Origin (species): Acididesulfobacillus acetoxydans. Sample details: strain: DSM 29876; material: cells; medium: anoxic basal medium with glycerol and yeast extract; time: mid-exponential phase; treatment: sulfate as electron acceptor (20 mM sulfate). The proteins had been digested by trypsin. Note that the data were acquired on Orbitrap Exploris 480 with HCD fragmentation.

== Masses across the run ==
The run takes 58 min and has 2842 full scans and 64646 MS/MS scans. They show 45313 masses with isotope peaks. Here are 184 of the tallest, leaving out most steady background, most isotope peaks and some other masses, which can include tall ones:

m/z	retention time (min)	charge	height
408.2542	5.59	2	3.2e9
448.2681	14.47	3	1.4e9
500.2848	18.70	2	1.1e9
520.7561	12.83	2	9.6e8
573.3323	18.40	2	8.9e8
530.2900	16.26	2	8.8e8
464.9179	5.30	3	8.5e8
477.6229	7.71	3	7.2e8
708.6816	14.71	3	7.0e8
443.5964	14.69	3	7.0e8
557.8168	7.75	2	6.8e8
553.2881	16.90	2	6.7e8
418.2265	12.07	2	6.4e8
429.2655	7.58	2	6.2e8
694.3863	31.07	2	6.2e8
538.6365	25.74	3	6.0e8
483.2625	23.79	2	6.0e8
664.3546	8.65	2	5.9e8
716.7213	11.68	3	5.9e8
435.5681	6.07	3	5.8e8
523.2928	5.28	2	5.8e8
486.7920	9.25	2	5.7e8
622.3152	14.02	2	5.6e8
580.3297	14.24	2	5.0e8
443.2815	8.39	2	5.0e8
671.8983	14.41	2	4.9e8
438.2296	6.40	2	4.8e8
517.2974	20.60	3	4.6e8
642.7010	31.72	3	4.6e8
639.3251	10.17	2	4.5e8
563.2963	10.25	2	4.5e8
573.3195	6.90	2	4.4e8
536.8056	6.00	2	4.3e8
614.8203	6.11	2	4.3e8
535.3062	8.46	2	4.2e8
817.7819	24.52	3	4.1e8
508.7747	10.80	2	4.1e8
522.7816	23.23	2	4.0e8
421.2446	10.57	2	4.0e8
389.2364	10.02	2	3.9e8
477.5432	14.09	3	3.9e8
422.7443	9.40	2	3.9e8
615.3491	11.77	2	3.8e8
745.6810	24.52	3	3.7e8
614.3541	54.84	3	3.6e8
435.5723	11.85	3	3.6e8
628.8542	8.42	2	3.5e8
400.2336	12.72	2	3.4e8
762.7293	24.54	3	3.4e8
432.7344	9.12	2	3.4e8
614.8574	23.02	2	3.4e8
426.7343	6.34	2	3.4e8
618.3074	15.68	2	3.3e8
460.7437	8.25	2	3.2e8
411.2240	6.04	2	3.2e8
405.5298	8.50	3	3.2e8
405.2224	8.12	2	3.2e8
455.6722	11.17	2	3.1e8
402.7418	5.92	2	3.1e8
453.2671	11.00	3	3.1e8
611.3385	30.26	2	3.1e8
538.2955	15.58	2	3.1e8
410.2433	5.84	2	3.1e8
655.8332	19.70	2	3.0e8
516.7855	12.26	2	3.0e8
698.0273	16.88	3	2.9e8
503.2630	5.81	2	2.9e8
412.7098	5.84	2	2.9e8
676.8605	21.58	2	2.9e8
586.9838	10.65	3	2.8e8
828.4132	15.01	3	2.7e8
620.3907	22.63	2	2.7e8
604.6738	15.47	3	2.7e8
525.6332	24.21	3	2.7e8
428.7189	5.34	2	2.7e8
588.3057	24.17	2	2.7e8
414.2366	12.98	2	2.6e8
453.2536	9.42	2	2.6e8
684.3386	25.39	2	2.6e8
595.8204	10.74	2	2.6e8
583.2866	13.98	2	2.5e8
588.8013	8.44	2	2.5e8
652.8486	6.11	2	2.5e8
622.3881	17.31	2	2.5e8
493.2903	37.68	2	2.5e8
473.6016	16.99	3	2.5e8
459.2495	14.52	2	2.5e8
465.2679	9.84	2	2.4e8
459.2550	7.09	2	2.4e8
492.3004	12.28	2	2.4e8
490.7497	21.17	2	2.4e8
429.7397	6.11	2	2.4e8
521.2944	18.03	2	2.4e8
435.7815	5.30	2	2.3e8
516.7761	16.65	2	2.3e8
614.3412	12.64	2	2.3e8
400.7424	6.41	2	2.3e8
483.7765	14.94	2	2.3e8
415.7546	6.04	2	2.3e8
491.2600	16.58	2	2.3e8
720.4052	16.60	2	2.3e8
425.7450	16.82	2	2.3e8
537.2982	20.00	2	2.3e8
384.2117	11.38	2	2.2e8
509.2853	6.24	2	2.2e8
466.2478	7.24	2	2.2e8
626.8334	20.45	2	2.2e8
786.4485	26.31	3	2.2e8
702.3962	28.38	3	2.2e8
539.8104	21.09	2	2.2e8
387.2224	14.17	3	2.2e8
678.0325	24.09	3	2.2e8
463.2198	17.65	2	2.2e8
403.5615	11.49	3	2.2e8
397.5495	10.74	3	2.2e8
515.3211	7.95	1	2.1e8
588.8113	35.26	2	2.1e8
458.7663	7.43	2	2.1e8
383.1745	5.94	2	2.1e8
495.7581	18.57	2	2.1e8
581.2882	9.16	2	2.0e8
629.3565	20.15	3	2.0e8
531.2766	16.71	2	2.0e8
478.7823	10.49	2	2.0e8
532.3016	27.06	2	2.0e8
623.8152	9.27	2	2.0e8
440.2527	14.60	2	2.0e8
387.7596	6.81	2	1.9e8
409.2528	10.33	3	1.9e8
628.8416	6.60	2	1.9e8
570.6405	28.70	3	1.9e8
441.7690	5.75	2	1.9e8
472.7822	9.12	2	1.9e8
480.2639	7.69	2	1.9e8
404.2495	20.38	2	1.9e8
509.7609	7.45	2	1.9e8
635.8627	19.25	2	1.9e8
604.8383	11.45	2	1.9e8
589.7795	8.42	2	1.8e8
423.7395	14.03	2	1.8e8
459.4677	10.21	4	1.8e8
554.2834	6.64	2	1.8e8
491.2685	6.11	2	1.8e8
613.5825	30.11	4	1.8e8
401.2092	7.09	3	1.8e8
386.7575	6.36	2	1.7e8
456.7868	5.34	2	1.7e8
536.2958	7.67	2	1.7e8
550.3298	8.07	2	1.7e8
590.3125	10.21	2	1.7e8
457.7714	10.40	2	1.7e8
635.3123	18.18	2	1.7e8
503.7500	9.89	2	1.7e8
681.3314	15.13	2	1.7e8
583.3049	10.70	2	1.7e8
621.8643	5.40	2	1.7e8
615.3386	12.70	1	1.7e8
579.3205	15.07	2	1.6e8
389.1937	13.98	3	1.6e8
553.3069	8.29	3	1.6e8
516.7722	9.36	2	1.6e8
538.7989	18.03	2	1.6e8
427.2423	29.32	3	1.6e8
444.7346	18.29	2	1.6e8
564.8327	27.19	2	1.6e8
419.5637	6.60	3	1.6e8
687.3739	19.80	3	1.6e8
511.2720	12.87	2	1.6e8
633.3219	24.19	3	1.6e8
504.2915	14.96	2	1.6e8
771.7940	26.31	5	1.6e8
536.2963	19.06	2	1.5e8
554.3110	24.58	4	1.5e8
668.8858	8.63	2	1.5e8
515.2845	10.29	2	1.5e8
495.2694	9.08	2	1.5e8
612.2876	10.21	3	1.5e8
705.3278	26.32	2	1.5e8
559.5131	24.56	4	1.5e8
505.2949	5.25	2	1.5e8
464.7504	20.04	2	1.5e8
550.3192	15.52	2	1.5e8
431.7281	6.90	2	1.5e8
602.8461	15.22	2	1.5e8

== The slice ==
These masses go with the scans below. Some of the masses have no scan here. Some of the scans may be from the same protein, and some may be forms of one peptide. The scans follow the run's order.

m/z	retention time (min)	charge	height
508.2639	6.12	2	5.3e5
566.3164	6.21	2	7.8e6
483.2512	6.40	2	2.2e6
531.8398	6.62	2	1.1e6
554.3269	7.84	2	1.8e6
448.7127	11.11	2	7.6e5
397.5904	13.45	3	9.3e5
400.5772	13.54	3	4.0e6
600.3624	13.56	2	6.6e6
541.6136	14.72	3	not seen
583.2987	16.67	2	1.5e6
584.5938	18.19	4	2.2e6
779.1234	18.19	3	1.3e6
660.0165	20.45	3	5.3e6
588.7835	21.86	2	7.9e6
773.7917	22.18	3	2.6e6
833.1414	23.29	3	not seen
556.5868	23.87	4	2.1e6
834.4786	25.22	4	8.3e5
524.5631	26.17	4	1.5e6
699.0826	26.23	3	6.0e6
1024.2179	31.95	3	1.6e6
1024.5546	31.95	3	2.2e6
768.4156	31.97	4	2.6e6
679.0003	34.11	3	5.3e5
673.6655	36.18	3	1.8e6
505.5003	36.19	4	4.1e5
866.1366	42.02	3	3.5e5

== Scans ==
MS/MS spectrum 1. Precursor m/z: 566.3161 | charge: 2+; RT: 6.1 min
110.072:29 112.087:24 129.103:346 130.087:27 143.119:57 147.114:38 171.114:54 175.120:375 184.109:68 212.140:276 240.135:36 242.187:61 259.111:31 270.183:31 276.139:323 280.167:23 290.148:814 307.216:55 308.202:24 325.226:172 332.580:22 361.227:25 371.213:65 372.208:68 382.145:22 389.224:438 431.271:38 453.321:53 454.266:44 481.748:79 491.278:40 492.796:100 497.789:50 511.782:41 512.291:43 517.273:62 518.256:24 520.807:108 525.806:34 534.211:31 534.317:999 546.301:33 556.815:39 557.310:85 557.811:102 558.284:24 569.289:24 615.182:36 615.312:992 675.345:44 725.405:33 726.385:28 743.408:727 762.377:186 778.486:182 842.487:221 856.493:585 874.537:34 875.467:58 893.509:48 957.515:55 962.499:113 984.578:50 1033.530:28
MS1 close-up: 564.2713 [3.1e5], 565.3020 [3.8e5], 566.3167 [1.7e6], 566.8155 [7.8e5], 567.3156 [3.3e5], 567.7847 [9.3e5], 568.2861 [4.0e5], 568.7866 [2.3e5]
Leading candidate: M[+15.9949]KIKPLDDR - 99%
From: Co-chaperonin GroES (groES, A0A8S0X5N0)
Matched peaks: 112.087: immonium R-NH3 | 175.120: y1 | 212.140: b2-CH4SO | 242.187: internal-KI | 259.111: b2-NH3 | 276.139: b2 | 290.148: y2 | 325.226: b3-CH4SO | 361.227: a3 | 371.213: b3-H2O | 372.208: y6++ | 389.224: b3 | 453.321: b4-CH4SO | 454.266: internal-KPLD | 492.796: y8++ | 518.256: y4 | 534.317: p-CH4SO++ | 557.310: p-H2O++ | 557.811: p-H2O++ 13C | 615.312: y5 | 726.385: y6-NH3 | 743.408: y6 | 778.486: b7-CH4SO | 842.487: b7 | 856.493: y7 | 893.509: b8-CH4SO | 957.515: b8

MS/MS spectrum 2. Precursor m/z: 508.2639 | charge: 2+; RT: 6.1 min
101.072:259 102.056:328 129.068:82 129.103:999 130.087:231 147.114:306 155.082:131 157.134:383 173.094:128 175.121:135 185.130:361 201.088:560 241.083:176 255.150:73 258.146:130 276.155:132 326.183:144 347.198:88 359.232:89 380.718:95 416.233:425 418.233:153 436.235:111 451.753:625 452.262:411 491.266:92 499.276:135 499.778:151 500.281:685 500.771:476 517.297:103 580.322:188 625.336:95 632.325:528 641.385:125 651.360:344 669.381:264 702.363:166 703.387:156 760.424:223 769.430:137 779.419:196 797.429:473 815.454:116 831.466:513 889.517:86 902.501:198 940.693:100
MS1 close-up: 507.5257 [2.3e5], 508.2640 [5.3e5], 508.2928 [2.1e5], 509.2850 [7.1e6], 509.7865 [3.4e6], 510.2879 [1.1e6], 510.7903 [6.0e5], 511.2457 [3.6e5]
Leading candidate: unidentified

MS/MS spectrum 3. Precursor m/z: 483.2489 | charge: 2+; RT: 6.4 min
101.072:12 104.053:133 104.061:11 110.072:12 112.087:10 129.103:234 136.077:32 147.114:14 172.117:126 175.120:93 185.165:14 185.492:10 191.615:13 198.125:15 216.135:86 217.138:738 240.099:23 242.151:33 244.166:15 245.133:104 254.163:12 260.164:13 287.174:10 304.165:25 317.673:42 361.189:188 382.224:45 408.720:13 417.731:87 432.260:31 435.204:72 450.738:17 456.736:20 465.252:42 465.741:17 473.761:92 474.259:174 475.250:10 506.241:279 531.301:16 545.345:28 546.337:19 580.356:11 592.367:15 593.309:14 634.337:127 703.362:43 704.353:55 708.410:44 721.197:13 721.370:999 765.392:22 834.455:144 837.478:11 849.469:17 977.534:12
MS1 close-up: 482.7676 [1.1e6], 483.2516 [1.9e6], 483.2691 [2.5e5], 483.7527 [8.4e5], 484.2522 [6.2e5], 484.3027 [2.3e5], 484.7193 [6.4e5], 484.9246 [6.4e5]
Leading candidate: MISKAMER - 90%
From: Amidohydrolase (DEACI_0623, A0A8S0WMQ7)
Matched peaks: 104.053: immonium M | 112.087: immonium R-NH3 | 175.120: y1 | 198.125: internal-SK-H2O | 216.135: internal-SK | 217.138: a2 | 245.133: b2 | 287.174: internal-SKA | 304.165: y2 | 317.673: y5++ | 361.189: y6++ | 417.731: y7++ | 435.204: y3 | 506.241: y4 | 531.301: b5 | 634.337: y5 | 703.362: y6-H2O | 721.370: y6 | 834.455: y7

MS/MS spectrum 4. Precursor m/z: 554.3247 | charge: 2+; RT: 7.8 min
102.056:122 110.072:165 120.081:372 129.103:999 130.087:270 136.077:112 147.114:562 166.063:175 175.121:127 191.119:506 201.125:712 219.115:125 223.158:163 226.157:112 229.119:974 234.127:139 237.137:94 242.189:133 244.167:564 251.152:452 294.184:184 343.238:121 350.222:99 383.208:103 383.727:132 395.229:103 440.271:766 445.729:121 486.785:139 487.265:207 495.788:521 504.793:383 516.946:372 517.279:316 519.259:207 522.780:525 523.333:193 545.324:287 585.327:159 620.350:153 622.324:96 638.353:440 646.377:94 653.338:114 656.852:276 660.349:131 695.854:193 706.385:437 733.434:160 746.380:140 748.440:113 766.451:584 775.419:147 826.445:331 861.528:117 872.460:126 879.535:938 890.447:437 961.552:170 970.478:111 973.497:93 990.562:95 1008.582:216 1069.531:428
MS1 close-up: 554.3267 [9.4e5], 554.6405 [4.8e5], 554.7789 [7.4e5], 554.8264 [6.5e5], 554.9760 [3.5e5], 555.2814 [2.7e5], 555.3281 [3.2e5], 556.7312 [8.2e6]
Leading candidate: VELKDKTFK - 99%
From: Amidohydrolase (DEACI_0623, A0A8S0WMQ7)
Matched peaks: 102.056: immonium E | 120.081: immonium F | 129.103: y1-H2O | 130.087: y1-NH3 | 147.114: y1 | 201.125: a2 | 229.119: b2 | 242.189: internal-LK | 294.184: y2 | 383.727: y6++ | 395.229: y3 | 440.271: y7++ | 495.788: y8-H2O++ | 504.793: y8++ | 523.333: y4 | 545.324: p-H2O++ | 585.327: b5 | 620.350: y5-H2O | 638.353: y5 | 748.440: y6-H2O | 766.451: y6 | 861.528: y7-H2O | 879.535: y7 | 961.552: b8 | 990.562: y8-H2O | 1008.582: y8

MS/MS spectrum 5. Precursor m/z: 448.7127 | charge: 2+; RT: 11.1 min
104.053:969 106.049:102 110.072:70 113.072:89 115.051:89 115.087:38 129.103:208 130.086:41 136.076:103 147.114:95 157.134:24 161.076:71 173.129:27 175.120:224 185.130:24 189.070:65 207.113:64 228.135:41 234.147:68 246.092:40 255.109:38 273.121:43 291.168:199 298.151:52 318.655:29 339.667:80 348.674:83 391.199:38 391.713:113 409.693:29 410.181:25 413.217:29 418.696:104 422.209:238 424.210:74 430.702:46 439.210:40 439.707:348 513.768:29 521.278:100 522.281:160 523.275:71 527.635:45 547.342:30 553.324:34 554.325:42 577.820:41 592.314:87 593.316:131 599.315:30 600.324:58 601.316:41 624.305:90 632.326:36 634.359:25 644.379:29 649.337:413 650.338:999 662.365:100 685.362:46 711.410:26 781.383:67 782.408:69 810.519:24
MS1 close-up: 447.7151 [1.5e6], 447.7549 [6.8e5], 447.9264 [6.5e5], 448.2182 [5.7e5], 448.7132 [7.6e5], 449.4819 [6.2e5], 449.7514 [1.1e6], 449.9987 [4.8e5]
Leading candidate: KGEEDYR - 60%
From: Transcription termination/antitermination protein NusA (nusA, A0A8S0X0F1), if the peptide is right
Matched peaks: 136.076: immonium Y | 175.120: y1 | 439.707: p-H2O++
Probably mixed in: GGMGAVMGSK (2+, m/z 447.72): 115.051: b2 | 147.114: y1 | 234.147: y2 | 246.092: b3 | 291.168: y3 | 422.209: y4 | 521.278: y5 | 592.314: y6 | 649.337: y7

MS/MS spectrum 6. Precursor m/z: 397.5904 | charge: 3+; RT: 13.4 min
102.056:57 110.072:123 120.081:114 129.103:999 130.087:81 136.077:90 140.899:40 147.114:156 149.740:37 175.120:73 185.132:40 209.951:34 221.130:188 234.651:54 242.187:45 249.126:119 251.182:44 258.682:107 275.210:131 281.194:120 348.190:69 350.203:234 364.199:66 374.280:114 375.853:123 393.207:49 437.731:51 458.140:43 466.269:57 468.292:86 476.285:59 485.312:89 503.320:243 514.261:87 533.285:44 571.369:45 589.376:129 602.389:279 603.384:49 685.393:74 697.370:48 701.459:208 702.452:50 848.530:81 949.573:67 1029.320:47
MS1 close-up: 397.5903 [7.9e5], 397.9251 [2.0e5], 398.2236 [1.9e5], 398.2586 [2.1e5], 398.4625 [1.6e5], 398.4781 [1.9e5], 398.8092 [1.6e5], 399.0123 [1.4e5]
Leading candidate: IKTFVVEVKK - 99%
From: Transcription termination/antitermination protein NusA (nusA, A0A8S0X0F1)
Matched peaks: 102.056: immonium E | 120.081: immonium F | 129.103: y1-H2O | 130.087: y1-NH3 | 147.114: y1 | 242.187: b2 | 275.210: y2 | 374.280: y3 | 485.312: y4-H2O | 503.320: y4 | 571.369: b5-H2O | 589.376: b5 | 602.389: y5 | 701.459: y6 | 848.530: y7 | 949.573: y8

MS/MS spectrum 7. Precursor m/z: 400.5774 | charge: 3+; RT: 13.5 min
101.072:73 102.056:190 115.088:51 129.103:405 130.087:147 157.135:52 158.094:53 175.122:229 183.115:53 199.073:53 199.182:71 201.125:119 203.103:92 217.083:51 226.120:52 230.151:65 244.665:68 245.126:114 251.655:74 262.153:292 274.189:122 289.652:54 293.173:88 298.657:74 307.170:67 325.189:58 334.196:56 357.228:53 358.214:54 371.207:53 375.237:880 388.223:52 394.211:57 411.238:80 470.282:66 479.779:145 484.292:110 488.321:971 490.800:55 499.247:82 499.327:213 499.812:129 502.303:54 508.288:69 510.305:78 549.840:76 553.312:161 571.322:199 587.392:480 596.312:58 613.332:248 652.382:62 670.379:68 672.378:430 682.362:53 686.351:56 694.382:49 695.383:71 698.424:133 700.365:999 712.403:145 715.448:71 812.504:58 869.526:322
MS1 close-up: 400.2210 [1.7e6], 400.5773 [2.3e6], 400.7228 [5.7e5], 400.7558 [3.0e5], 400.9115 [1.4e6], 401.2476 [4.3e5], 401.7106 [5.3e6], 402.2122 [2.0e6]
Leading candidate: TTKGPQVLLSR - 99%
From: Transcription termination/antitermination protein NusA (nusA, A0A8S0X0F1)
Matched peaks: 101.072: immonium Q | 158.094: y1-NH3 | 175.122: y1 | 183.115: internal-LS-H2O | 201.125: internal-LS | 203.103: b2 | 226.120: internal-PQ | 230.151: internal-TK | 244.665: y4++ | 245.126: y2-NH3 | 262.153: y2 | 298.657: b6-NH3++ | 307.170: b6++ | 325.189: internal-PQV | 357.228: y3-H2O | 358.214: y3-NH3 | 375.237: y3 | 388.223: b4 | 411.238: internal-KGPQ | 488.321: y4 | 490.800: y9-NH3++ | 549.840: y10++ | 587.392: y5 | 596.312: b6-NH3 | 613.332: b6 | 694.382: b7-H2O | 695.383: b7-NH3 | 698.424: y6-NH3 | 712.403: b7 | 715.448: y6 | 812.504: y7 | 869.526: y8

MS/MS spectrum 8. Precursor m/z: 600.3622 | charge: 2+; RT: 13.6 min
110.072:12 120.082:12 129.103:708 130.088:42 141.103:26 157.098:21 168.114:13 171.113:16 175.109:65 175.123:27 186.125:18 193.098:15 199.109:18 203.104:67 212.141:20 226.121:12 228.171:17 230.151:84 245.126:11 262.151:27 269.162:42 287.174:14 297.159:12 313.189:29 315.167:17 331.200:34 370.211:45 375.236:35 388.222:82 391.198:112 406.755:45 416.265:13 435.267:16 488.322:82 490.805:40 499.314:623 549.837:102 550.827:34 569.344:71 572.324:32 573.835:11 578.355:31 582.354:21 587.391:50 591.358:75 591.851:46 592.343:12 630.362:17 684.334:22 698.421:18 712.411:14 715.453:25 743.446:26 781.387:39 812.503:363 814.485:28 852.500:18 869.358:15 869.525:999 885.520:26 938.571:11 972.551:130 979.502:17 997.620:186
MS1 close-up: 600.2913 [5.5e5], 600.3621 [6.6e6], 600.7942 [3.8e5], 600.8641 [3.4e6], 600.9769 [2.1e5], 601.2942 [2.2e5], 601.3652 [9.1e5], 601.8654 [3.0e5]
Same neutral mass as scan 7, in a different charge state and at about the same time. The peaks in common include that scan's y2, y3, y4, y5, y6, y7, y8 and y10++.
Leading candidate: TTKGPQVLLSR - 99%
From: Transcription termination/antitermination protein NusA (nusA, A0A8S0X0F1)
Matched peaks: 175.109: a2 | 175.123: y1 | 186.125: internal-KG | 203.104: b2 | 212.141: internal-TK-H2O | 226.121: internal-PQ | 230.151: internal-TK | 245.126: y2-NH3 | 262.151: y2 | 269.162: internal-TKG-H2O | 287.174: internal-TKG | 313.189: b3-H2O | 331.200: b3 | 370.211: b4-H2O | 375.236: y3 | 388.222: b4 | 406.755: y7++ | 435.267: y8++ | 488.322: y4 | 490.805: y9-NH3++ | 499.314: y9++ | 549.837: y10++ | 587.391: y5 | 591.358: p-H2O++ | 591.851: p-NH3++ | 698.421: y6-NH3 | 715.453: y6 | 812.503: y7 | 852.500: y8-NH3 | 869.525: y8 | 938.571: b9 | 997.620: y9

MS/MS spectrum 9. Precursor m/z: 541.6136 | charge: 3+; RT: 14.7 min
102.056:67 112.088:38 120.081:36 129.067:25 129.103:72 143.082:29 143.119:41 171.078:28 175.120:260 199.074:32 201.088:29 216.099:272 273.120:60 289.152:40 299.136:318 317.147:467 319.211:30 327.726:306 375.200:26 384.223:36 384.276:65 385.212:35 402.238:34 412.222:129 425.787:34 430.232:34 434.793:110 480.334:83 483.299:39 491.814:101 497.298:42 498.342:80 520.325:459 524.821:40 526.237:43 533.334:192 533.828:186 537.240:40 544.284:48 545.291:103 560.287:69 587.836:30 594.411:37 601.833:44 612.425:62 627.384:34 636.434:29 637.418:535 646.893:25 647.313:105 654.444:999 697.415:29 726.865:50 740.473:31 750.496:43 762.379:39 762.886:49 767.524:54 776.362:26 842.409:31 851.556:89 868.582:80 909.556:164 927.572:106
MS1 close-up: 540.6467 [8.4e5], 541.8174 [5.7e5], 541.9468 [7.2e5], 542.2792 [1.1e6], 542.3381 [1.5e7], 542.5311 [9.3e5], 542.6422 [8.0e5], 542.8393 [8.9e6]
Leading candidate: VAFGENPKGVYGEQK - 70%
From: Amidohydrolase (DEACI_0623, A0A8S0WMQ7), if the peptide is right
Matched peaks: 102.056: immonium E | 120.081: immonium F | 129.103: y1-H2O | 143.119: a2 | 375.200: b4 | 560.287: y10++ | 726.865: y13++ | 762.379: y14++ | 762.886: y14++ 13C
Probably mixed in: TNTIPLIRR (2+, m/z 542.34): 175.120: y1 | 216.099: b2 | 317.147: b3 | 430.232: b4 | 654.444: y5 | 767.524: y6 | 909.556: b8

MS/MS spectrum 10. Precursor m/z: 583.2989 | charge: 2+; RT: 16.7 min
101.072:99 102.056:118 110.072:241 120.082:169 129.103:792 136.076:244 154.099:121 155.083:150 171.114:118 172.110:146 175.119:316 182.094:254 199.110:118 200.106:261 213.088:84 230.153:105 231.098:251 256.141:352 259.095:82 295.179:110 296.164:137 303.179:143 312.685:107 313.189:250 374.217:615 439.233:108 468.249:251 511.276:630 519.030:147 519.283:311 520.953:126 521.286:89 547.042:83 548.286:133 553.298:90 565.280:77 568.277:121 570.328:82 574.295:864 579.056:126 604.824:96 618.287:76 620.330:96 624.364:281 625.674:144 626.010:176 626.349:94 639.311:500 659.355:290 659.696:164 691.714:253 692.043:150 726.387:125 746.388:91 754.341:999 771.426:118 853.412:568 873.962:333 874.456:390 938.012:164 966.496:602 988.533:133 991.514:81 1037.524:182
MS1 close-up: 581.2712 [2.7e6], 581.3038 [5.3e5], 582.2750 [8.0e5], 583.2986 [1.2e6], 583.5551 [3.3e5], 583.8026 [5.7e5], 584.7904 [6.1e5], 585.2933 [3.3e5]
Leading candidate: QALVDAETYR - 99%
From: Amidohydrolase (DEACI_0623, A0A8S0WMQ7)
Matched peaks: 101.072: a1 | 102.056: immonium E | 136.076: immonium Y | 172.110: a2 | 175.119: y1 | 182.094: b2-H2O | 200.106: b2 | 295.179: b3-H2O | 296.164: b3-NH3 | 313.189: b3 | 439.233: y3 | 568.277: y4 | 574.295: p-H2O++ | 639.311: y5 | 754.341: y6 | 853.412: y7 | 966.496: y8 | 1037.524: y9

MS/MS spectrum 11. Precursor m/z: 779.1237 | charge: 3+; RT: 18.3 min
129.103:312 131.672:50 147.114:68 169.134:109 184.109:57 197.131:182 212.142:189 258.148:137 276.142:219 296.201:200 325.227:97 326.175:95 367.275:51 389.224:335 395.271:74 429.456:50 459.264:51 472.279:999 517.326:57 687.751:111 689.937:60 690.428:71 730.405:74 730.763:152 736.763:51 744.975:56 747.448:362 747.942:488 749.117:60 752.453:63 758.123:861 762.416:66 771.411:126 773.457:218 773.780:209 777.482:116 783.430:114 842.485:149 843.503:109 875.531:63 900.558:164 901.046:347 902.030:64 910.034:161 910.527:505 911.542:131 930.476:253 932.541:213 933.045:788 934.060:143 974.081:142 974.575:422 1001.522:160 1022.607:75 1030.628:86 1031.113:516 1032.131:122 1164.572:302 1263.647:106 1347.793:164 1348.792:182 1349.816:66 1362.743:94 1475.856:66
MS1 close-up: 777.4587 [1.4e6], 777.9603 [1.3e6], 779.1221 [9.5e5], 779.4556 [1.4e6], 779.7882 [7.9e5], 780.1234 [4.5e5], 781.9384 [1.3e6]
Against scan 1, this peptide measures about 1203.73 Da heavier. Shared peaks include that scan's b2, b3 and b7. Moved by the same mass, divided by the ion's charge: scan 1's y6++ to 974.081 (y17++ here).
Leading candidate: M[+15.9949]KIKPLDDRVLVKPVDPVEK - 90%
From: Co-chaperonin GroES (groES, A0A8S0X5N0)
Matched peaks: 129.103: y1-H2O | 147.114: y1 | 212.142: b2-CH4SO | 258.148: y2-H2O | 276.142: b2 | 325.227: b3-CH4SO | 326.175: internal-PLD | 389.224: b3 | 472.279: y4 | 517.326: b4 | 689.937: y12++ | 747.448: y13++ | 773.457: p-NH3+++ | 783.430: y7 | 842.485: b7 | 910.034: y16++ | 911.542: y8 | 932.541: b16++ | 974.081: y17++ | 1030.628: y18++ | 1475.856: y13-H2O

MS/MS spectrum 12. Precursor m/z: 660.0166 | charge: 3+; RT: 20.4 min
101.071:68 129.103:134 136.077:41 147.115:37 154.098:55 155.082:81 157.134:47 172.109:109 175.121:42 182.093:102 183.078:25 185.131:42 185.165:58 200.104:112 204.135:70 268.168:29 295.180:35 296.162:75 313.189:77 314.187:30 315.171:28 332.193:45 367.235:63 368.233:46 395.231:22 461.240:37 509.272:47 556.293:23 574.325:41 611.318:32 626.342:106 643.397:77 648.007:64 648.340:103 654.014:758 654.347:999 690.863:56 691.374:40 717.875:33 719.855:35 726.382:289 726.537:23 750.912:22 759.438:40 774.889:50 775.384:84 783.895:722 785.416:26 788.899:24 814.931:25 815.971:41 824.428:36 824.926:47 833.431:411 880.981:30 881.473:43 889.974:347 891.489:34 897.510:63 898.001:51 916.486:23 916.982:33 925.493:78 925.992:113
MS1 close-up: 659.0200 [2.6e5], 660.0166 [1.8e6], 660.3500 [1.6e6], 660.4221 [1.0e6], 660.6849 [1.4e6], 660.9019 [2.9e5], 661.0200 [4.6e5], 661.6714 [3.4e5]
Leading candidate: QALVDAETYREKLEQGK - 99%
From: Amidohydrolase (DEACI_0623, A0A8S0WMQ7)
Matched peaks: 101.071: a1 | 129.103: y1-H2O | 136.077: immonium Y | 147.115: y1 | 157.134: internal-AL-CO | 172.109: a2 | 182.093: b2-H2O | 183.078: b2-NH3 | 185.131: internal-AL | 200.104: b2 | 204.135: y2 | 295.180: b3-H2O | 296.162: b3-NH3 | 313.189: b3 | 315.171: y3-NH3 | 332.193: y3 | 395.231: b4-NH3 | 461.240: y4 | 509.272: b5-H2O | 574.325: y5 | 626.342: y10++ | 654.014: p-H2O+++ | 654.347: p-NH3+++ | 690.863: y11++ | 717.875: y12-NH3++ | 726.382: y12++ | 774.889: y13-H2O++ | 775.384: y13-NH3++ | 783.895: y13++ | 824.428: y14-H2O++ | 824.926: y14-H2O++ 13C | 833.431: y14++ | 889.974: y15++ | 916.486: y16-H2O++ | 916.982: y16-NH3++ | 925.493: y16++ | 925.992: y16++ 13C

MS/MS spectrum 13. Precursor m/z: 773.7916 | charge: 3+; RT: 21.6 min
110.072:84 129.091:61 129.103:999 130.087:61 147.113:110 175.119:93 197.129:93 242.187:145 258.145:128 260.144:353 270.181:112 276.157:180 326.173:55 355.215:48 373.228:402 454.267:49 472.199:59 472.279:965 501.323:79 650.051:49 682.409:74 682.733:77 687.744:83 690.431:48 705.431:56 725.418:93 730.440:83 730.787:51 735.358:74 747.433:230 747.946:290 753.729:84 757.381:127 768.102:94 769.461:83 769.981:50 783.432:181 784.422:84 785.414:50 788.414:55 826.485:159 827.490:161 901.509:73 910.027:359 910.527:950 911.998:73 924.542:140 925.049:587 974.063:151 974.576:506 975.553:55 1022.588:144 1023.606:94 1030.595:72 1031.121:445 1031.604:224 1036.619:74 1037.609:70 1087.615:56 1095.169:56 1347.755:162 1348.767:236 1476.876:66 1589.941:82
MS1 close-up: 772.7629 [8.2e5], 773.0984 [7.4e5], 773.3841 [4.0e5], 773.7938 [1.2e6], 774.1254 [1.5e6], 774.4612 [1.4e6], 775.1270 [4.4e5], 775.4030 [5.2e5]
Compared with scan 11, the neutral mass is about 16.00 Da lighter. Shared peaks include that scan's y1, y4, y7, y13++, y16++ and y17++. Shifted by that mass, divided by the ion's charge: scan 11's b2 to 260.144, b3 to 373.228, b4 to 501.323, b7 to 826.485, b16++ to 924.542.
Leading candidate: MKIKPLDDRVLVKPVDPVEK - 90%
From: Co-chaperonin GroES (groES, A0A8S0X5N0)
Matched peaks: 129.103: y1-H2O | 130.087: y1-NH3 | 147.113: y1 | 258.145: y2-H2O | 260.144: b2 | 276.157: y2 | 326.173: internal-PLD | 355.215: b3-H2O | 373.228: b3 | 454.267: y4-H2O | 472.279: y4 | 501.323: b4 | 747.433: y13++ | 768.102: p-NH3+++ | 783.432: y7 | 826.485: b7 | 827.490: b7 13C | 901.509: y16-NH3++ | 910.027: y16++ | 924.542: b16++ | 974.063: y17++ | 1022.588: b18++ | 1030.595: y18++

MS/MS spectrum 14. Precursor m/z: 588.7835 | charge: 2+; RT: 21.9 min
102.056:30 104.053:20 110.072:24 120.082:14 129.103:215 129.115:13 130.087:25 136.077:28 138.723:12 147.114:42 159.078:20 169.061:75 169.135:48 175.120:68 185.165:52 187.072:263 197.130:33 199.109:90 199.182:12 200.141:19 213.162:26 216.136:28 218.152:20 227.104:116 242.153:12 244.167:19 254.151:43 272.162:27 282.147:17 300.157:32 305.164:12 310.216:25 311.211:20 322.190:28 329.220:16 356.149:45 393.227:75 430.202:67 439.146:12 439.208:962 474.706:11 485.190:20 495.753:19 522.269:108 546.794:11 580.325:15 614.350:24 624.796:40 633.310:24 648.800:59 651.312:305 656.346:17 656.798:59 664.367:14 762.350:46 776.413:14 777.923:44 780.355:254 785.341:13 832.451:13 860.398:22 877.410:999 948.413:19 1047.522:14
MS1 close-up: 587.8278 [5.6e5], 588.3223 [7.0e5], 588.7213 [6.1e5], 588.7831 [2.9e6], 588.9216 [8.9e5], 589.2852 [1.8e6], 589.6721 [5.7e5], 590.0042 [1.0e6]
Leading candidate: EGLPEEEAFR - 99%
From: Amidohydrolase (DEACI_0623, A0A8S0WMQ7)
Matched peaks: 102.056: a1 | 120.082: immonium F | 129.115: immonium R | 159.078: a2 | 169.061: b2-H2O | 175.120: y1 | 187.072: b2 | 199.109: internal-PE-CO | 227.104: internal-PE | 272.162: a3 | 282.147: b3-H2O | 300.157: b3 | 305.164: y2-NH3 | 322.190: y2 | 356.149: internal-PEE | 393.227: y3 | 430.202: y7-H2O++ | 439.208: y7++ | 485.190: internal-PEEE | 495.753: y8++ | 522.269: y4 | 651.312: y5 | 762.350: y6-H2O | 780.355: y6 | 877.410: y7 | 1047.522: y9

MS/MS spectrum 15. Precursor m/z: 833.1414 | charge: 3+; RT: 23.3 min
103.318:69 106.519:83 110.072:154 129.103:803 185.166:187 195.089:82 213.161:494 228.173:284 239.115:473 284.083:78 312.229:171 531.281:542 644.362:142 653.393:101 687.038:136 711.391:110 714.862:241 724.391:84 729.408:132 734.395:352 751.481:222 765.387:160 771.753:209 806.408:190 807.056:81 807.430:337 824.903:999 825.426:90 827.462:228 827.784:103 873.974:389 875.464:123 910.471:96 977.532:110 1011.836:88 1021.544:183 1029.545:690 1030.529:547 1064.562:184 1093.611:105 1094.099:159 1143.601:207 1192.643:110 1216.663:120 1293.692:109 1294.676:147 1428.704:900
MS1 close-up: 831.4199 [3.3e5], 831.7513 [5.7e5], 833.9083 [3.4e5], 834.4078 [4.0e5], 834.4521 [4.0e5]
Leading candidate: VLVKPVDPVEKTQSGIYLPDTAK - 99%
From: Co-chaperonin GroES (groES, A0A8S0X5N0)
Matched peaks: 129.103: y1-H2O | 185.166: a2 | 213.161: b2 | 312.229: b3 | 531.281: y5 | 644.362: y6 | 653.393: b12++ | 711.391: y13++ | 751.481: b7 | 807.430: y7 | 827.462: p-NH3+++ | 873.974: y16++ | 977.532: y9 | 1029.545: y19++ | 1064.562: y10 | 1192.643: y11 | 1293.692: y12

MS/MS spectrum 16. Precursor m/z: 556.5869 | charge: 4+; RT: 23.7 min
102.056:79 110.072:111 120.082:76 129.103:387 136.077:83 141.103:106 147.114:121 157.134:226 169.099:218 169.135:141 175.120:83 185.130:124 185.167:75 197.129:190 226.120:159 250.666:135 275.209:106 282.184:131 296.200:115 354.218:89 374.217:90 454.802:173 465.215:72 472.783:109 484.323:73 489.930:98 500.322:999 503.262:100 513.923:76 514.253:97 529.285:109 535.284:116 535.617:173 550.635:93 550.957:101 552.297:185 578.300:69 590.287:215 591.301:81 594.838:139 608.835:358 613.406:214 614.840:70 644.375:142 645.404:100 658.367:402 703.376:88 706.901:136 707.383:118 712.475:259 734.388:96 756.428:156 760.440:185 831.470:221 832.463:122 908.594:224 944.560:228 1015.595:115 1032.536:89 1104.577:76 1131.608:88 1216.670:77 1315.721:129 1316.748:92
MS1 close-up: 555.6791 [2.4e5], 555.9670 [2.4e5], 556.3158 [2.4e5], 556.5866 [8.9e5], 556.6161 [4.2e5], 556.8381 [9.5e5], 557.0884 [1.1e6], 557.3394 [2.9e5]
Leading candidate: AIKEGKFAEEIVPVVIPQKK - 99%
From: Acetyl-CoA acetyltransferase (DEACI_1120, A0A8S0XVR6)
Matched peaks: 102.056: immonium E | 120.082: immonium F | 129.103: y1-H2O | 147.114: y1 | 157.134: a2 | 169.135: internal-VP-CO | 185.130: b2 | 197.129: internal-VP | 226.120: internal-PQ | 250.666: y4++ | 275.209: y2 | 296.200: b3-NH3 | 354.218: internal-PQK | 454.802: y8++ | 500.322: y4 | 552.297: b10++ | 608.835: b11++ | 613.406: y5 | 658.367: b12++ | 706.901: b13++ | 712.475: y6 | 756.428: b14++ | 908.594: y8 | 1216.670: b11 | 1315.721: b12
Probably mixed in: HTPEIEQELSEAAGR (3+, m/z 556.28): 175.120: y1 | 374.217: y4 | 465.215: b4 | 503.262: y5 | 578.300: b5 | 703.376: y7

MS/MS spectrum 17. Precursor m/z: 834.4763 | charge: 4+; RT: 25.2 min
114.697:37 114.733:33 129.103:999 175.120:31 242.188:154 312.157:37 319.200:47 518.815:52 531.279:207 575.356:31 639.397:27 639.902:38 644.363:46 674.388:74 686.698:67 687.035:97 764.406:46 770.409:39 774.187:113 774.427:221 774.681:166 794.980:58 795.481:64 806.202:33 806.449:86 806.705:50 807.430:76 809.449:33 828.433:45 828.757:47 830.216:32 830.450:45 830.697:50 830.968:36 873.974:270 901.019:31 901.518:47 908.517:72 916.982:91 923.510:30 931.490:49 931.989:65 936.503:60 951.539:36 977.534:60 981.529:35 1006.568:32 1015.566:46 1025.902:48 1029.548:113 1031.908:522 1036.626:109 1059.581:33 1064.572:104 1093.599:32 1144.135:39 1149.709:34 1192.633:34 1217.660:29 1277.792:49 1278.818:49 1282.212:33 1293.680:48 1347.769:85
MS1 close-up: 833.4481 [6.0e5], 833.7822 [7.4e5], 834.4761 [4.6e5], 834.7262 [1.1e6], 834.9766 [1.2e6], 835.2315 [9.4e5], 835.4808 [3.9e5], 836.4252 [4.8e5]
Compared with scan 15, the neutral mass is about 837.47 Da heavier. Recurring here: scan 15's y6, y7, y9, y10, y11, y12, y16++ and y19++. Moved by the same mass: that scan's b3 to 1149.709 (b10 here).
Leading candidate: IKPLDDRVLVKPVDPVEKTQSGIYLPDTAK - 85%
From: Co-chaperonin GroES (groES, A0A8S0X5N0)
Matched peaks: 129.103: y1-H2O | 242.188: b2 | 312.157: internal-PVD | 319.200: y3 | 531.279: y5 | 575.356: b10++ | 639.397: b11++ | 639.902: b11++ 13C | 644.363: y6 | 686.698: y19+++ | 687.035: y19+++ 13C | 794.980: b14++ | 795.481: b14++ 13C | 806.202: y29++++ | 806.449: y29++++ 13C | 806.705: y29++++ 13C2 | 807.430: y7 | 830.216: p-NH3++++ | 873.974: y16++ | 923.510: y25+++ | 931.490: y17++ | 931.989: y17++ 13C | 977.534: y9 | 1029.548: y19++ | 1031.908: y28+++ | 1064.572: y10 | 1093.599: y20++ | 1149.709: b10 | 1192.633: y11 | 1277.792: b11 | 1293.680: y12

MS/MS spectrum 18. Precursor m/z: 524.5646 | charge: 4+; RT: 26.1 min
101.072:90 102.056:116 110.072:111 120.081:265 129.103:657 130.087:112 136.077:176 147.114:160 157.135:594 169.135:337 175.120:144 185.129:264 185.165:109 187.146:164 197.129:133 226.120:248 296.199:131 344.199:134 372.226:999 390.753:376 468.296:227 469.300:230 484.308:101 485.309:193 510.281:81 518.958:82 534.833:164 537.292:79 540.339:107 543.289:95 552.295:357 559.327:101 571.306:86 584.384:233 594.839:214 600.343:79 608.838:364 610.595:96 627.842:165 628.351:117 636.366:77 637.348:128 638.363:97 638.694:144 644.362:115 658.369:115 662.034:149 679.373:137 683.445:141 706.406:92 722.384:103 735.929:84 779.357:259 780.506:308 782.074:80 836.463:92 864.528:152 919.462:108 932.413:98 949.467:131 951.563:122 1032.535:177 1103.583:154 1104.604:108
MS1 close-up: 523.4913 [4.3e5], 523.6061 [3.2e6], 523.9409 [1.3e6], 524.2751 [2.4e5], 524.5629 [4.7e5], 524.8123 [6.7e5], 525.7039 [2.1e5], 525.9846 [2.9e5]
Compared with scan 16, this peptide measures about 128.09 Da lighter. Shared peaks include scan 16's b2, b10++, b11++, b12++ and y1. Moved by the same mass, divided by the ion's charge: that scan's y4 to 372.226 (y3 here), y5 to 485.309 (y4 here), y6 to 584.384 (y5 here), y8 to 780.506 (y7 here), y8++ to 390.753 (y7++ here).
Leading candidate: AIKEGKFAEEIVPVVIPQK - 99%
From: Acetyl-CoA acetyltransferase (DEACI_1120, A0A8S0XVR6)
Matched peaks: 101.072: immonium Q | 102.056: immonium E | 120.081: immonium F | 129.103: y1-H2O | 130.087: y1-NH3 | 147.114: y1 | 157.135: a2 | 169.135: internal-VP-CO | 185.129: b2 | 197.129: internal-VP | 226.120: internal-PQ | 296.199: b3-NH3 | 372.226: y3 | 390.753: y7++ | 485.309: y4 | 543.289: b10-H2O++ | 552.295: b10++ | 584.384: y5 | 608.838: b11++ | 658.369: b12++ | 683.445: y6 | 780.506: y7 | 1103.583: b10

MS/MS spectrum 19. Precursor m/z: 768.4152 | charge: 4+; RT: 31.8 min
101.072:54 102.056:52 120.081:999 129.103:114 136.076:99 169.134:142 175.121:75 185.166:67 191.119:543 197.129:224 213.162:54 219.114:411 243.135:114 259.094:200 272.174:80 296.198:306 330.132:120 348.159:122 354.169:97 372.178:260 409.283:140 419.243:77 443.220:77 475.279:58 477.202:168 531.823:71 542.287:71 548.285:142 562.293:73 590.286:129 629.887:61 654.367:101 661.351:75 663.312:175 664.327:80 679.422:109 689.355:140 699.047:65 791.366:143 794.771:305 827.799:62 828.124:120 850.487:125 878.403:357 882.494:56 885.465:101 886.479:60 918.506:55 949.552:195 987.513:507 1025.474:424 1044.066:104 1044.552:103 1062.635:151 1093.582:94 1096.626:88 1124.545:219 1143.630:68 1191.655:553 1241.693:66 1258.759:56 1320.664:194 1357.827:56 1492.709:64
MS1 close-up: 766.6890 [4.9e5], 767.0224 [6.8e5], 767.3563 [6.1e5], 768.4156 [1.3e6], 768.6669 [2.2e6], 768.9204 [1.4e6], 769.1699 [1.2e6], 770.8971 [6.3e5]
Leading candidate: FAEEIVPVVIPQKKGDPVVFSQDEFPR - 99%
From: Acetyl-CoA acetyltransferase (DEACI_1120, A0A8S0XVR6)
Matched peaks: 101.072: immonium Q | 102.056: immonium E | 120.081: immonium F | 169.134: internal-VP-CO | 175.121: y1 | 185.166: internal-IV-CO | 191.119: a2 | 197.129: internal-VP | 213.162: internal-IV | 219.114: b2 | 243.135: internal-EI | 259.094: internal-EE | 272.174: y2 | 296.198: internal-VPV | 330.132: internal-AEE | 348.159: b3 | 354.169: internal-EEI-H2O | 372.178: internal-EEI | 409.283: internal-IVPV | 419.243: y3 | 477.202: b4 | 548.285: y4 | 562.293: a5 | 590.286: b5 | 663.312: y5 | 689.355: b6 | 791.366: y6 | 794.771: y21+++ | 827.799: y22+++ | 878.403: y7 | 885.465: b8 | 987.513: y17++ | 1025.474: y8 | 1044.066: y18++ | 1093.582: y19++ | 1124.545: y9 | 1191.655: y21++ | 1320.664: y11 | 1492.709: y13

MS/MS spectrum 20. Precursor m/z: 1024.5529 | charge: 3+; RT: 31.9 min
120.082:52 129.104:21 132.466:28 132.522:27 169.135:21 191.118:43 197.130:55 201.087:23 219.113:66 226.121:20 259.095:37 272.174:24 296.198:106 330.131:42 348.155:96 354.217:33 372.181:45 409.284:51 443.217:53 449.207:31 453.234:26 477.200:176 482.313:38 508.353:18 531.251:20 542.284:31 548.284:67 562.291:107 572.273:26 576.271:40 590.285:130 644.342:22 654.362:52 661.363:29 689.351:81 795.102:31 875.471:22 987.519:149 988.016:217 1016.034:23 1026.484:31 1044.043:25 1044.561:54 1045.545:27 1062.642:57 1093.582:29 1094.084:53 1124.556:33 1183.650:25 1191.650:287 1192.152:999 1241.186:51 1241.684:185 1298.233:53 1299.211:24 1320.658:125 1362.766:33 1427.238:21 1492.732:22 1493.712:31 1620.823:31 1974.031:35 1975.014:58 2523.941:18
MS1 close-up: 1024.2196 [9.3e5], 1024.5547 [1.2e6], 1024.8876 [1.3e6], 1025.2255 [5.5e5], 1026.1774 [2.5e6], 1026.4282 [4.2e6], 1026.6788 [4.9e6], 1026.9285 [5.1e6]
Compared with scan 19, the neutral mass is about 1.01 Da heavier. Shared peaks include scan 19's b4, b5, b6, y2, y4, y9, y11 and y13. Moved by the same mass, divided by the ion's charge: that scan's y17++ to 988.016, y18++ to 1044.561, y19++ to 1094.084, y21++ to 1192.152.
Leading candidate: FAEEIVPVVIPQ[+0.9840]KKGDPVVFSQDEFPR - 90%
From: Acetyl-CoA acetyltransferase (DEACI_1120, A0A8S0XVR6)
Matched peaks: 120.082: immonium F | 169.135: internal-VP-CO | 191.118: a2 | 197.130: internal-VP | 201.087: internal-AE | 219.113: b2 | 259.095: internal-EE | 272.174: y2 | 296.198: internal-VPV | 330.131: internal-AEE | 348.155: b3 | 372.181: internal-EEI | 409.284: internal-IVPV | 443.217: internal-AEEI | 449.207: a4 | 477.200: b4 | 531.251: y4-NH3 | 548.284: y4 | 562.291: a5 | 572.273: b5-H2O | 590.285: b5 | 661.363: a6 | 689.351: b6 | 988.016: y17++ | 1044.561: y18++ | 1094.084: y19++ | 1124.556: y9 | 1183.650: y21-NH3++ | 1192.152: y21++ | 1241.684: y22++ | 1298.233: y23++ | 1320.658: y11 | 1362.766: y24++ | 1427.238: y25++ | 1492.732: y13 | 1620.823: y14 | 1975.014: y17

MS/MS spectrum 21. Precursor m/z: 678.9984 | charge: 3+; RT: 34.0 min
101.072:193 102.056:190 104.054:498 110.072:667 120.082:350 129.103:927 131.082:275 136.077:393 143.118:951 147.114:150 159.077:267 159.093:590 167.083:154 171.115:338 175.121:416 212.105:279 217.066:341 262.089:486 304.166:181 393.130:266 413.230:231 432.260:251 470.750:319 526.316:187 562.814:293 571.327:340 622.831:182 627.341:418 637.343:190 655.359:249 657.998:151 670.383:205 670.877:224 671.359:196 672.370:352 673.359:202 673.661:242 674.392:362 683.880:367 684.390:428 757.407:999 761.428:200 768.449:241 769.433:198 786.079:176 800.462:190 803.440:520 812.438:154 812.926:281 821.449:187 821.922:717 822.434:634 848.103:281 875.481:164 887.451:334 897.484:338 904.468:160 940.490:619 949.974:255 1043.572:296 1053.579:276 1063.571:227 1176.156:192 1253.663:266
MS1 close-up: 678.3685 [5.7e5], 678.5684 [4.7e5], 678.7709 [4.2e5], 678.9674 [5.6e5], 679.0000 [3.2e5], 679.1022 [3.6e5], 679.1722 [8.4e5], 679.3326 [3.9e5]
Leading candidate: M[+15.9949]NMEFIEAIHELEKER - 99%
From: Transcription termination/antitermination protein NusA (nusA, A0A8S0X0F1)
Matched peaks: 102.056: immonium E | 104.054: immonium M | 110.072: immonium H | 120.082: immonium F | 175.121: y1 | 262.089: b2 | 304.166: y2 | 393.130: b3 | 432.260: y3 | 470.750: y7++ | 562.814: y9++ | 627.341: y10++ | 674.392: y5 | 683.880: y11++ | 757.407: y12++ | 803.440: y6 | 812.926: y13-H2O++ | 821.922: y13++ | 887.451: y14++ | 940.490: y7 | 1053.579: y8 | 1253.663: y10
Probably mixed in: SALPNSEILIHQPLIGGHGLSGQATEIEIHTR (5+, m/z 678.57): 159.077: b2 | 413.230: y3 | 526.316: y4 | 655.359: y5 | 768.449: y6 | 897.484: y7

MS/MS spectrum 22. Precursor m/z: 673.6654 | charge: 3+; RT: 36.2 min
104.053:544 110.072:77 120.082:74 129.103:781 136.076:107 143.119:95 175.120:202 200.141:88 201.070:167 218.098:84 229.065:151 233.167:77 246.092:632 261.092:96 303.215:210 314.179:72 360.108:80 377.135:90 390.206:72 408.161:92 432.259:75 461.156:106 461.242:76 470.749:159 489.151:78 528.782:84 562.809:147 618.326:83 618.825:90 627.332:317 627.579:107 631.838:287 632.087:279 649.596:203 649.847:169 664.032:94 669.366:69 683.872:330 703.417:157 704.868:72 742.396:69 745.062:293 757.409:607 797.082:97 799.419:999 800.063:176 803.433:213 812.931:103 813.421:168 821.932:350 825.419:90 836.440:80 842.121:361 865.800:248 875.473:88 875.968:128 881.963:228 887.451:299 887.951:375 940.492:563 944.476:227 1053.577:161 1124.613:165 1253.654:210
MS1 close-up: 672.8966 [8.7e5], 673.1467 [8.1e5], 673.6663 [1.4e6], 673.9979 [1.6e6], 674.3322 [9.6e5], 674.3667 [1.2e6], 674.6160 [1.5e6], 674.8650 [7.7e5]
Against scan 21, the neutral mass is about 16.00 Da lighter. Recurring here: scan 21's y8, y9++, y10, y10++, y11++, y12++, y13++ and y14++. Shifted by that mass: that scan's b2 to 246.092, b3 to 377.135.
Leading candidate: MNMEFIEAIHELEKER - 99%
From: Transcription termination/antitermination protein NusA (nusA, A0A8S0X0F1)
Matched peaks: 104.053: immonium M | 110.072: immonium H | 120.082: immonium F | 175.120: y1 | 218.098: a2 | 229.065: b2-NH3 | 246.092: b2 | 261.092: internal-ME | 360.108: b3-NH3 | 377.135: b3 | 390.206: internal-EFI | 408.161: internal-MEF | 432.259: y3 | 461.242: internal-FIEA | 470.749: y7++ | 489.151: b4-NH3 | 562.809: y9++ | 618.326: y10-H2O++ | 618.825: y10-NH3++ | 627.332: y10++ | 683.872: y11++ | 757.409: y12++ | 803.433: y6 | 812.931: y13-H2O++ | 813.421: y13-NH3++ | 821.932: y13++ | 887.451: y14++ | 887.951: y14++ 13C | 940.492: y7 | 944.476: y15++ | 1053.577: y8 | 1124.613: y9 | 1253.654: y10

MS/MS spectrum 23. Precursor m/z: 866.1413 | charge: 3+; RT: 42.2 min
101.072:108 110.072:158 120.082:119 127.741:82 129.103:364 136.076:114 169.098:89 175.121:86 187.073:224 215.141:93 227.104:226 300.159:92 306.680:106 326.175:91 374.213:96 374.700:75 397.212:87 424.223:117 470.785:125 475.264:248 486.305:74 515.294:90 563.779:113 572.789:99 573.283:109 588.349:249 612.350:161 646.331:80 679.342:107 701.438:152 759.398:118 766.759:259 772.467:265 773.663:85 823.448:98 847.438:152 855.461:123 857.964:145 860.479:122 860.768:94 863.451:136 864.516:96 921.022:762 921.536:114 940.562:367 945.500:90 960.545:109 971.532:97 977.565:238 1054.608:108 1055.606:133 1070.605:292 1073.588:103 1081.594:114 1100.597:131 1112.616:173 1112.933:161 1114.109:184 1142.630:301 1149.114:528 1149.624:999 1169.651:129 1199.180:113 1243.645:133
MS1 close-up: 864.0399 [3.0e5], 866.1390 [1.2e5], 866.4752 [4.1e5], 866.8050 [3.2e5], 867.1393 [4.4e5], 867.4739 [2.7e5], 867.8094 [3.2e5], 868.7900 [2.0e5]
Against scan 14, this peptide measures about 1419.85 Da heavier. The peaks in common include scan 14's b2, b3 and y1. Shifted by that mass, divided by the ion's charge: scan 14's y7++ to 1149.114 (y22++ here).
Leading candidate: EGLPEEEAFRAITVNPAAILGVSGR - 90%
From: Amidohydrolase (DEACI_0623, A0A8S0WMQ7)
Matched peaks: 120.082: immonium F | 175.121: y1 | 187.073: b2 | 300.159: b3 | 397.212: b4 | 470.785: y10++ | 475.264: y5 | 588.349: y6 | 701.438: y7 | 772.467: y8 | 940.562: y10 | 1054.608: y11 | 1055.606: y11 13C | 1100.597: y21++ | 1149.114: y22++ | 1149.624: y22++ 13C

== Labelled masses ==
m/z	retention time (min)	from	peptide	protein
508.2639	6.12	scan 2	no label	-
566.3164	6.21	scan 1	M[+15.9949]KIKPLDDR	groES
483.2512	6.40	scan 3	MISKAMER	Amidohydrolase (A0A8S0WMQ7)
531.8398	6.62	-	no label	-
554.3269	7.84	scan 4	VELKDKTFK	Amidohydrolase (A0A8S0WMQ7)
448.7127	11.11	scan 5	KGEEDYR (uncertain)	nusA, if the peptide is right
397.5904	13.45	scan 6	IKTFVVEVKK	nusA
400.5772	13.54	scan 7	TTKGPQVLLSR	nusA
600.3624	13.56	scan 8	TTKGPQVLLSR	nusA
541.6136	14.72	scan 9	VAFGENPKGVYGEQK (uncertain)	Amidohydrolase (A0A8S0WMQ7), if the peptide is right
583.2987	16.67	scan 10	QALVDAETYR	Amidohydrolase (A0A8S0WMQ7)
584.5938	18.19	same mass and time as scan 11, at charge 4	M[+15.9949]KIKPLDDRVLVKPVDPVEK	groES
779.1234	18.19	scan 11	M[+15.9949]KIKPLDDRVLVKPVDPVEK	groES
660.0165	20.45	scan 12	QALVDAETYREKLEQGK	Amidohydrolase (A0A8S0WMQ7)
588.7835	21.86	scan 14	EGLPEEEAFR	Amidohydrolase (A0A8S0WMQ7)
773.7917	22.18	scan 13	MKIKPLDDRVLVKPVDPVEK	groES
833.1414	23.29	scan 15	VLVKPVDPVEKTQSGIYLPDTAK	groES
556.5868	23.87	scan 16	AIKEGKFAEEIVPVVIPQKK	Acetyl-CoA acetyltransferase (A0A8S0XVR6)
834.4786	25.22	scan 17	IKPLDDRVLVKPVDPVEKTQSGIYLPDTAK	groES
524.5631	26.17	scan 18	AIKEGKFAEEIVPVVIPQK	Acetyl-CoA acetyltransferase (A0A8S0XVR6)
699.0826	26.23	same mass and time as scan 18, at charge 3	AIKEGKFAEEIVPVVIPQK	Acetyl-CoA acetyltransferase (A0A8S0XVR6)
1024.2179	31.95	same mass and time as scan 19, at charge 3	FAEEIVPVVIPQKKGDPVVFSQDEFPR	Acetyl-CoA acetyltransferase (A0A8S0XVR6)
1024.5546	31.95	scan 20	FAEEIVPVVIPQ[+0.9840]KKGDPVVFSQDEFPR	Acetyl-CoA acetyltransferase (A0A8S0XVR6)
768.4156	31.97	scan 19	FAEEIVPVVIPQKKGDPVVFSQDEFPR	Acetyl-CoA acetyltransferase (A0A8S0XVR6)
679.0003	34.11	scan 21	M[+15.9949]NMEFIEAIHELEKER	nusA
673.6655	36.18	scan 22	MNMEFIEAIHELEKER	nusA
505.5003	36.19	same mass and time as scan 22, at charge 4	MNMEFIEAIHELEKER	nusA
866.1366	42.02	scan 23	EGLPEEEAFRAITVNPAAILGVSGR	Amidohydrolase (A0A8S0WMQ7)

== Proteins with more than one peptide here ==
- Scans 1, 11, 13, 15 and 17: 4 peptides of Co-chaperonin GroES (groES, A0A8S0X5N0). These scans cover residues 1-32 of its 90 residues.
- Scans 3, 4, 10, 12, 14 and 23: 6 peptides of Amidohydrolase (DEACI_0623, A0A8S0WMQ7). These scans cover residues 1-8, 184-200, 284-292 and 328-352 of its 399 residues. Scan 9 may belong here too.
- Scans 6, 7, 8, 21 and 22: 3 peptides of Transcription termination/antitermination protein NusA (nusA, A0A8S0X0F1). These scans cover residues 1-16 and 178-198 of its 636 residues. Scan 5 may belong here too.
- Scans 16, 18, 19 and 20: 3 peptides of Acetyl-CoA acetyltransferase (DEACI_1120, A0A8S0XVR6). These scans cover residues 189-221 of its 392 residues.